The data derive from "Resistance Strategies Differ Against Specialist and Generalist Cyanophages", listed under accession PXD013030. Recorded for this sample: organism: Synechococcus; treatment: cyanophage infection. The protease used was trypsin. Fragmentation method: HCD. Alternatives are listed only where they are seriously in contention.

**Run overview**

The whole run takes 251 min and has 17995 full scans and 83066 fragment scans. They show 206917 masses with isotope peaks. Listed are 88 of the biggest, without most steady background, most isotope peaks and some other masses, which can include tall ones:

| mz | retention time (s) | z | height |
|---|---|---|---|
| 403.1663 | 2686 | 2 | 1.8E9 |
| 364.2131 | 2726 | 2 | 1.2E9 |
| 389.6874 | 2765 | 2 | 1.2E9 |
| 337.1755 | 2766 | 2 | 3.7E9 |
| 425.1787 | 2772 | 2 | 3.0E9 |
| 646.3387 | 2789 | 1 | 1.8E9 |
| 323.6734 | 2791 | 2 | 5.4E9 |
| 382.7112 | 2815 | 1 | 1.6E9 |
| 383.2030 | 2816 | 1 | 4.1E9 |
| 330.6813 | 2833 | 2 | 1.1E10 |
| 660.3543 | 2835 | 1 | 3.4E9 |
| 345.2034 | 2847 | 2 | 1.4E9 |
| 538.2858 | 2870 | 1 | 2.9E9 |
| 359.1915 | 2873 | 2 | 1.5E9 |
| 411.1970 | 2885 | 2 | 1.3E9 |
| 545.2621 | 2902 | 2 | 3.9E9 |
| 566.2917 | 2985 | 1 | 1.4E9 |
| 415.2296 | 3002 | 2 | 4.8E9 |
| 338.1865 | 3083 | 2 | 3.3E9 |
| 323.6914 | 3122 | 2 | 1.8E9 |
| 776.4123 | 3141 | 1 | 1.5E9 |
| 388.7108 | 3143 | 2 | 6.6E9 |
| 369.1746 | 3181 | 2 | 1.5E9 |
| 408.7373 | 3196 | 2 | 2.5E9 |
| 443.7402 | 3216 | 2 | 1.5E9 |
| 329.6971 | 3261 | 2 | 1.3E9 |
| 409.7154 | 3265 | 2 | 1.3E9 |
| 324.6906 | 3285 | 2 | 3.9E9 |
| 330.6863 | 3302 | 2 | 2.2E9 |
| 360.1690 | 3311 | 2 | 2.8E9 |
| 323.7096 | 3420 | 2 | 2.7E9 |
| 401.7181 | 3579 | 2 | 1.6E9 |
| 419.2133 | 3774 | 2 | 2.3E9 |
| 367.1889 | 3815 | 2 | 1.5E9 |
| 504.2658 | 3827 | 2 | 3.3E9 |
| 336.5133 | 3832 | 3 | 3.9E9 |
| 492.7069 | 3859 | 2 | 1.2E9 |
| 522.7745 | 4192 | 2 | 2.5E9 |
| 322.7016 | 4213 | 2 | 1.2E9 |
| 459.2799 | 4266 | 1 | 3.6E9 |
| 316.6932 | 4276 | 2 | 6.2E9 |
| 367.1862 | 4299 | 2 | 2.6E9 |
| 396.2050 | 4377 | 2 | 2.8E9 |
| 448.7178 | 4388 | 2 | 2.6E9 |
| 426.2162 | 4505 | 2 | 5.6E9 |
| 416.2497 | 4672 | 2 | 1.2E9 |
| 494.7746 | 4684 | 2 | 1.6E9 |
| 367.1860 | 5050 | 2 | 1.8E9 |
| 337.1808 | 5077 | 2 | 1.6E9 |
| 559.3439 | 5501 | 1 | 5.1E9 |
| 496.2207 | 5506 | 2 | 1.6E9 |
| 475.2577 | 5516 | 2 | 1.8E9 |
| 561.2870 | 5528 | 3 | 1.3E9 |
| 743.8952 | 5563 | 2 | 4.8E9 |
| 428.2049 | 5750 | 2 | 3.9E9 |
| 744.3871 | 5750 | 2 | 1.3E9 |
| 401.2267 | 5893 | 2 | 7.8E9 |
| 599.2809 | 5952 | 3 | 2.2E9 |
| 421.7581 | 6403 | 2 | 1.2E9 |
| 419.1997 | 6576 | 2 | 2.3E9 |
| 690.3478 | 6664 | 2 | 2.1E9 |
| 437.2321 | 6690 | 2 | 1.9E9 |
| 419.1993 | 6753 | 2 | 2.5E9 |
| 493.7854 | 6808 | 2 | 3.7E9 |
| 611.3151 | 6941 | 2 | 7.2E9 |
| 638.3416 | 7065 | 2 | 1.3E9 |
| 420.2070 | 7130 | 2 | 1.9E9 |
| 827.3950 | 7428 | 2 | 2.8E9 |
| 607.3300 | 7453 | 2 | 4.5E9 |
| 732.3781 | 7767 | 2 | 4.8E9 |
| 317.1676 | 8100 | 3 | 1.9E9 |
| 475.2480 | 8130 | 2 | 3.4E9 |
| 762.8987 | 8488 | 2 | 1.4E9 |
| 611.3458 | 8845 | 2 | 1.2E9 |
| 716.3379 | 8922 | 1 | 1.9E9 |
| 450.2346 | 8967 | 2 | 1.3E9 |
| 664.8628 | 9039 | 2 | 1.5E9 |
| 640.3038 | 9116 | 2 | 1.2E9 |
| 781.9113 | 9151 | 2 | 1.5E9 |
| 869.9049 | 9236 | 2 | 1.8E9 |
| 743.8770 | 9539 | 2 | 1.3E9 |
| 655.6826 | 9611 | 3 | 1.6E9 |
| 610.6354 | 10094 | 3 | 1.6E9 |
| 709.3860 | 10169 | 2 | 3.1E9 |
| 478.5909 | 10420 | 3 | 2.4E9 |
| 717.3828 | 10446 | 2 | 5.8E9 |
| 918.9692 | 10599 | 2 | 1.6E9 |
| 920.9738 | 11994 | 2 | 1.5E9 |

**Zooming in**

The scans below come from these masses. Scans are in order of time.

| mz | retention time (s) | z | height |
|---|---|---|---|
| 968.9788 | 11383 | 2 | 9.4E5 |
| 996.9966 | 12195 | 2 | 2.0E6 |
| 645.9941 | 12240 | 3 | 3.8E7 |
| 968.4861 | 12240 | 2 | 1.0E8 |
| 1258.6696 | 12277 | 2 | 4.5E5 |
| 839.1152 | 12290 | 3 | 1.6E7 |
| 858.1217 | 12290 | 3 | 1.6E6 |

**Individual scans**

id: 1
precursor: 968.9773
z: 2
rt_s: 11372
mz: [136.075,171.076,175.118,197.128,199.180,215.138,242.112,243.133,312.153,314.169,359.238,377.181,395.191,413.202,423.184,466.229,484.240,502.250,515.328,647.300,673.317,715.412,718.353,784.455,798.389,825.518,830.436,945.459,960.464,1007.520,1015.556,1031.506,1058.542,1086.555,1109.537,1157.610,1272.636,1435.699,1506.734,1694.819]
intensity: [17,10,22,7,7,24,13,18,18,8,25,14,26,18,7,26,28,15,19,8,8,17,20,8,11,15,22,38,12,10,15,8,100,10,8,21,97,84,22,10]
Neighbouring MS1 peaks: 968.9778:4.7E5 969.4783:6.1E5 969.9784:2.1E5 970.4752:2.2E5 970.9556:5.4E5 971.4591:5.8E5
Annotation:
136.075	Imm-Y
175.118	y1
215.138	a2
243.133	b2
312.153	b3-H2O
359.238	y3
413.202	b4-H2O
423.184	int(STAY)
484.240	b5-H2O
502.250	b5
515.328	y5
647.300	b6-H2O
715.412	y7
718.353	y13++
830.436	y8
945.459	y9
960.464	p-NH3++
1058.542	y10
1157.610	y11
1272.636	y12
1435.699	y13
1506.734	y14
1694.819	y16
Putative IDs:
1. EISTAYN[+0.9840]VLDDEAGVALR (99%)

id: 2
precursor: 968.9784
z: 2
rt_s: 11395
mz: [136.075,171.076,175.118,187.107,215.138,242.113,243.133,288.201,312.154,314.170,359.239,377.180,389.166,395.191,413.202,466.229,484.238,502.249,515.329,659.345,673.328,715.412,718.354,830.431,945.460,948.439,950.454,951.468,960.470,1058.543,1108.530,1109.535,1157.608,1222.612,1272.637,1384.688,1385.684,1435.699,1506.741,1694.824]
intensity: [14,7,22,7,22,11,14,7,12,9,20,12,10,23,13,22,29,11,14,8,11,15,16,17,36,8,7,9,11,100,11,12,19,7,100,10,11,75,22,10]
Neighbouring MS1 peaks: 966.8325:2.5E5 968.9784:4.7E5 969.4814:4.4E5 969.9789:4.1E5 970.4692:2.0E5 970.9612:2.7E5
Same precursor as scan 1 and at about the same time. The peaks in common include scan 1's y9, y10, y11, y12, y13, y13++, y14 and y16.
Annotation:
136.075	Imm-Y
175.118	y1
215.138	a2
243.133	b2
288.201	y2
312.154	b3-H2O
359.239	y3
413.202	b4-H2O
484.238	b5-H2O
502.249	b5
515.329	y5
715.412	y7
718.354	y13++
830.431	y8
945.460	y9
960.470	p-NH3++
1058.543	y10
1157.608	y11
1272.637	y12
1435.699	y13
1506.741	y14
1694.824	y16
Putative IDs:
1. EISTAYN[+0.9840]VLDDEAGVALR (99%)

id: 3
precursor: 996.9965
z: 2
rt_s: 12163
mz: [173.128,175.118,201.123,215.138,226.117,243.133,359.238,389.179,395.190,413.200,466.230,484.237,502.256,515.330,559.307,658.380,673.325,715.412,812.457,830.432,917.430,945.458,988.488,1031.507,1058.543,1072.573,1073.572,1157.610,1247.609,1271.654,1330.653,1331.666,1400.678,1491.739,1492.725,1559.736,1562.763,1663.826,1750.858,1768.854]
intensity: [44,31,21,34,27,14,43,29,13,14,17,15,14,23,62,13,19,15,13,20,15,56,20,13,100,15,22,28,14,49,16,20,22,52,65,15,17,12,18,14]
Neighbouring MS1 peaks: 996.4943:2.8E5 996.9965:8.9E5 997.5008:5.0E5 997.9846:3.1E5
Annotation: no assignments
Putative IDs: not identified

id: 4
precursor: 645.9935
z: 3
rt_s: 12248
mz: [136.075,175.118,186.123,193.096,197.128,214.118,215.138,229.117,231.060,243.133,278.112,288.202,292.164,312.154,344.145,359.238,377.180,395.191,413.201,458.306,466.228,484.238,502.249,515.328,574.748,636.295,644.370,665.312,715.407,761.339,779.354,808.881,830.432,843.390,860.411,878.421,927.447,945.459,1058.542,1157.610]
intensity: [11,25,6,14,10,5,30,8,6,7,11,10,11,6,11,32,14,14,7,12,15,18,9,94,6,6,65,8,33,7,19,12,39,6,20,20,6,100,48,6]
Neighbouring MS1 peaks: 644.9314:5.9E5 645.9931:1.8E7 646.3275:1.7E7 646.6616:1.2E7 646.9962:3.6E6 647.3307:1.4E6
Relative to scan 1, the neutral mass is about 0.98 Da lighter. The peaks in common include scan 1's y1, y3, y5, y7, y8, y9, y10 and y11.
Annotation:
136.075	Imm-Y
175.118	y1
186.123	int(NV-CO)
214.118	int(NV)
215.138	a2
229.117	int(LD)
231.060	int(DD)
243.133	b2
278.112	int(YN)
288.202	y2
312.154	b3-H2O
344.145	int(LDD)
359.238	y3
377.180	int(YNV)
413.201	b4-H2O
458.306	y4
484.238	b5-H2O
502.249	b5
515.328	y5
665.312	b6
715.407	y7
761.339	b7-H2O
779.354	b7
830.432	y8
860.411	b8-H2O
878.421	b8
927.447	y9-H2O
945.459	y9
1058.542	y10
1157.610	y11
Putative IDs:
1. EISTAYNVLDDEAGVALR (95%)

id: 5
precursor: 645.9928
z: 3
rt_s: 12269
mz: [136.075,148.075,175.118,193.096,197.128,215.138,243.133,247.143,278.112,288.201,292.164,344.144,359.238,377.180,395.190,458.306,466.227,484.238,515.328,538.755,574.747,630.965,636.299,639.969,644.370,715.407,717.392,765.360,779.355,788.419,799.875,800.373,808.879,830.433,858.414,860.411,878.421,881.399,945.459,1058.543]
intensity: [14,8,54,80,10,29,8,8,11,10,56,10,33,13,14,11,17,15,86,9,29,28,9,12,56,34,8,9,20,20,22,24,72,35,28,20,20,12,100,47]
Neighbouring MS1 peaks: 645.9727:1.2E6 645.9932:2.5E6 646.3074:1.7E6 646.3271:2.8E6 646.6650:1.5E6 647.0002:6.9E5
Same precursor as scan 4 and at about the same time. Recurring here: scan 4's y2, y3, y4, y5, y7, y8, y9 and y10.
Annotation:
136.075	Imm-Y
175.118	y1
215.138	a2
243.133	b2
278.112	int(YN)
288.201	y2
344.144	int(LDD)
359.238	y3
377.180	int(YNV)
458.306	y4
484.238	b5-H2O
515.328	y5
715.407	y7
779.355	b7
830.433	y8
860.411	b8-H2O
878.421	b8
945.459	y9
1058.543	y10
Putative IDs:
1. EISTAYNVLDDEAGVALR (95%)

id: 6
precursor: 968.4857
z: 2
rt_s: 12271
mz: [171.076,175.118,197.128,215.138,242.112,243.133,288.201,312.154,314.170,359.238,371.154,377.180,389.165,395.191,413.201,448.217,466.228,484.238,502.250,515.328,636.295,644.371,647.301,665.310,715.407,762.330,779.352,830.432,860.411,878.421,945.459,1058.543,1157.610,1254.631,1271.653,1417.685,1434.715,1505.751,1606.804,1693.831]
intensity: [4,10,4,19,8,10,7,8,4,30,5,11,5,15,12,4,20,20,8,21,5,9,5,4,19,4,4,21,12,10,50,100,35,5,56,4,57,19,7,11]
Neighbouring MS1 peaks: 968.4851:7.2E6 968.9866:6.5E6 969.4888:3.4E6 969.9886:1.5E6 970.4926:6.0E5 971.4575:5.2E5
Same neutral mass as scan 5, at another charge and at about the same time. The peaks in common include scan 5's y1, y2, y3, y5, y7, y8, y9 and y10.
Annotation:
175.118	y1
215.138	a2
243.133	b2
288.201	y2
312.154	b3-H2O
359.238	y3
377.180	int(YNV)
413.201	b4-H2O
448.217	int(AYNV)
484.238	b5-H2O
502.250	b5
515.328	y5
647.301	b6-H2O
665.310	b6
715.407	y7
762.330	b7-NH3
779.352	b7
830.432	y8
860.411	b8-H2O
878.421	b8
945.459	y9
1058.543	y10
1157.610	y11
1254.631	y12-NH3
1271.653	y12
1417.685	y13-NH3
1434.715	y13
1505.751	y14
1606.804	y15
1693.831	y16
Putative IDs:
1. EISTAYNVLDDEAGVALR (98%)

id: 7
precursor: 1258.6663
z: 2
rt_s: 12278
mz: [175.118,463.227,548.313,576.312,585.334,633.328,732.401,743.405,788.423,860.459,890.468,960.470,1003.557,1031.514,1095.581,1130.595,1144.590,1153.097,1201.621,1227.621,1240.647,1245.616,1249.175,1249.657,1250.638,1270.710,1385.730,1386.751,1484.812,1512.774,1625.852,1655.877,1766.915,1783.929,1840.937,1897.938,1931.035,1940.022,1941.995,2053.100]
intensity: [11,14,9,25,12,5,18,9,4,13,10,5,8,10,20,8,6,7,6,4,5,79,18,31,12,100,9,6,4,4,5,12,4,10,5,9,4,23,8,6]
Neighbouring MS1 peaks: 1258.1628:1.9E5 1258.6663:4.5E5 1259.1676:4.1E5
Annotation:
175.118	y1
463.227	b4
548.313	a5
576.312	b5
585.334	y5
633.328	b6
732.401	b7
743.405	y7
860.459	b8
890.468	y8
1003.557	y9
1031.514	b10
1095.581	y21++
1130.595	b11
1144.590	y22-NH3++
1153.097	y22++
1201.621	y23++
1245.616	b12
1249.657	p-NH3++
1270.710	y12
1385.730	y13
1484.812	y14
1512.774	b15
1625.852	b16
1655.877	y16
1766.915	y17-NH3
1783.929	y17
1940.022	y19
2053.100	y20
Putative IDs:
1. LPDHIGVQGNVDPGLLFGTPEAIR via the M+1 peak (99%)

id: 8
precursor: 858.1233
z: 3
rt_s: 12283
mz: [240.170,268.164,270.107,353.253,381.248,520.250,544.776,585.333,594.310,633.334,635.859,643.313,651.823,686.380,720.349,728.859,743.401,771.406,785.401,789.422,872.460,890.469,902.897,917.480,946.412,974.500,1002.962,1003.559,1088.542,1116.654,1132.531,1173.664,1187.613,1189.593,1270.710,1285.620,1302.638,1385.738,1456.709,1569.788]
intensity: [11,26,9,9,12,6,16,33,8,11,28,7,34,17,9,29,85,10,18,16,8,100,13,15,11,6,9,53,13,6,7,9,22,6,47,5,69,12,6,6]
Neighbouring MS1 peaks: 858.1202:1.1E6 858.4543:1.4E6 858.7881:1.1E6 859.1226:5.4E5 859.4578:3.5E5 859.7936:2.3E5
Annotation:
268.164	int(PGL)
270.107	int(DPG)
381.248	int(PGLL)
520.250	b4
544.776	b10++
585.333	y5
594.310	b11++
633.334	b5
635.859	y12++
643.313	b12-NH3++
651.823	b12++
686.380	y6
720.349	b14-NH3++
728.859	b14++
743.401	y7
771.406	b7-H2O
785.401	b15++
789.422	b7
872.460	y8-H2O
890.469	y8
917.480	b8
974.500	b9
1003.559	y9
1088.542	b10
1173.664	y11
1187.613	b11
1270.710	y12
1285.620	b12-NH3
1302.638	b12
1385.738	y13
1456.709	b14
1569.788	b15
Putative IDs:
1. LPDH[+57.0215]IGVQGNVDPGLLFGTPEAIR (35%)
2. [+57.0215]-LPDHIGVQGNVDPGLLFGTPEAIR (15%)
3. LPD[+57.0215]HIGVQGNVDPGLLFGTPEAIR (10%)
4. another sequence or form (40%)
The doubt is over which residue is modified.

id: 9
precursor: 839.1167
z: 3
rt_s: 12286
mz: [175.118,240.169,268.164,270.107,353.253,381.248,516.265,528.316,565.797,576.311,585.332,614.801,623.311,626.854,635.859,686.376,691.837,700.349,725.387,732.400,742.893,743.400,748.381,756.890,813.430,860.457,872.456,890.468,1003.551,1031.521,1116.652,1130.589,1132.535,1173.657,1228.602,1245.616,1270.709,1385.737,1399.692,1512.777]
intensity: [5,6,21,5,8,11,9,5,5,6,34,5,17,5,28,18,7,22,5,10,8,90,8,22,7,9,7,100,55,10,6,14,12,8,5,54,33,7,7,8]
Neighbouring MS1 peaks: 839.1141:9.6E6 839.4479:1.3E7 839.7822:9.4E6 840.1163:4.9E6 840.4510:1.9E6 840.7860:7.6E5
Annotation:
175.118	y1
268.164	int(PGL)
270.107	int(DPG)
381.248	int(PGLL)
516.265	b10++
528.316	int(PGLLF)
565.797	b11++
576.311	b5
585.332	y5
614.801	b12-NH3++
623.311	b12++
626.854	y12-H2O++
635.859	y12++
686.376	y6
691.837	b14-NH3++
700.349	b14++
725.387	y7-H2O
732.400	b7
743.400	y7
748.381	b15-NH3++
756.890	b15++
813.430	b16++
860.457	b8
872.456	y8-H2O
890.468	y8
1003.551	y9
1031.521	b10
1130.589	b11
1173.657	y11
1245.616	b12
1270.709	y12
1385.737	y13
1399.692	b14
1512.777	b15
Putative IDs:
1. LPDHIGVQGNVDPGLLFGTPEAIR (99%)

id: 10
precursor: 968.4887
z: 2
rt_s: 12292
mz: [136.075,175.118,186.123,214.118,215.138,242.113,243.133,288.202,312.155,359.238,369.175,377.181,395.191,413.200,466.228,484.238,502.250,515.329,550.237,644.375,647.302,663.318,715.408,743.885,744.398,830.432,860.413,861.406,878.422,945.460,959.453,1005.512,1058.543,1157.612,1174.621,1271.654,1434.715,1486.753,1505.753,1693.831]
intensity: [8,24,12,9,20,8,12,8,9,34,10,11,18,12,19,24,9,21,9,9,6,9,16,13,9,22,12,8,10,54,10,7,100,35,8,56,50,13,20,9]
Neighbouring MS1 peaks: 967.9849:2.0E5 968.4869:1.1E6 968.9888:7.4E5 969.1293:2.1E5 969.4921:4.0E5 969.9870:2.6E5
Same neutral mass as scan 4, at another charge. Shared peaks include scan 4's y2, y3, y5, y7, y8, y9, y10 and y11.
Annotation:
136.075	Imm-Y
175.118	y1
186.123	int(NV-CO)
214.118	int(NV)
215.138	a2
243.133	b2
288.202	y2
312.155	b3-H2O
359.238	y3
377.181	int(YNV)
413.200	b4-H2O
484.238	b5-H2O
502.250	b5
515.329	y5
647.302	b6-H2O
715.408	y7
830.432	y8
860.413	b8-H2O
878.422	b8
945.460	y9
1058.543	y10
1157.612	y11
1271.654	y12
1434.715	y13
1505.753	y14
1693.831	y16
Putative IDs:
1. EISTAYNVLDDEAGVALR (99%)

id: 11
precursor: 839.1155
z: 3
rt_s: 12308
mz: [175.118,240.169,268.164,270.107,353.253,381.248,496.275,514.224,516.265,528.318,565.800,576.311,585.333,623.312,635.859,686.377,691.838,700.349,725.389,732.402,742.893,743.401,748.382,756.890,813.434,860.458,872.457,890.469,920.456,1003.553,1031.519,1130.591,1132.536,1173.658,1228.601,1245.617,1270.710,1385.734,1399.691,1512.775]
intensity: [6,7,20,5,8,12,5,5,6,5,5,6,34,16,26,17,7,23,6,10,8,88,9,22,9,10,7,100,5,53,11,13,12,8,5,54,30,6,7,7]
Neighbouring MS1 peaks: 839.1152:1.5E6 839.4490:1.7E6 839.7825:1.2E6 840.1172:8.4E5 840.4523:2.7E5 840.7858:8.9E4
The same precursor as scan 9 and at about the same time. Recurring here: that scan's y6, y7, y8, y9, y11, y12, y12++ and y13.
Annotation:
175.118	y1
268.164	int(PGL)
270.107	int(DPG)
381.248	int(PGLL)
516.265	b10++
528.318	int(PGLLF)
565.800	b11++
576.311	b5
585.333	y5
623.312	b12++
635.859	y12++
686.377	y6
691.838	b14-NH3++
700.349	b14++
725.389	y7-H2O
732.402	b7
743.401	y7
748.382	b15-NH3++
756.890	b15++
813.434	b16++
860.458	b8
872.457	y8-H2O
890.469	y8
1003.553	y9
1031.519	b10
1130.591	b11
1173.658	y11
1228.601	b12-NH3
1245.617	b12
1270.710	y12
1385.734	y13
1399.691	b14
1512.775	b15
Putative IDs:
1. LPDHIGVQGNVDPGLLFGTPEAIR (99%)

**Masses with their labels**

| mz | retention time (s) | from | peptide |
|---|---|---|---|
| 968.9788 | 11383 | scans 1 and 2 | EISTAYN[+0.9840]VLDDEAGVALR |
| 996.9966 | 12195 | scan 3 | unknown |
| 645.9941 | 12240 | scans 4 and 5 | EISTAYNVLDDEAGVALR |
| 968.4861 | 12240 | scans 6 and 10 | EISTAYNVLDDEAGVALR |
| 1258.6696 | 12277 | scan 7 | LPDHIGVQGNVDPGLLFGTPEAIR via the M+1 peak |
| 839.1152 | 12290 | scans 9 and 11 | LPDHIGVQGNVDPGLLFGTPEAIR |
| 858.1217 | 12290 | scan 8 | LPDH[+57.0215]IGVQGNVDPGLLFGTPEAIR (only a guess) |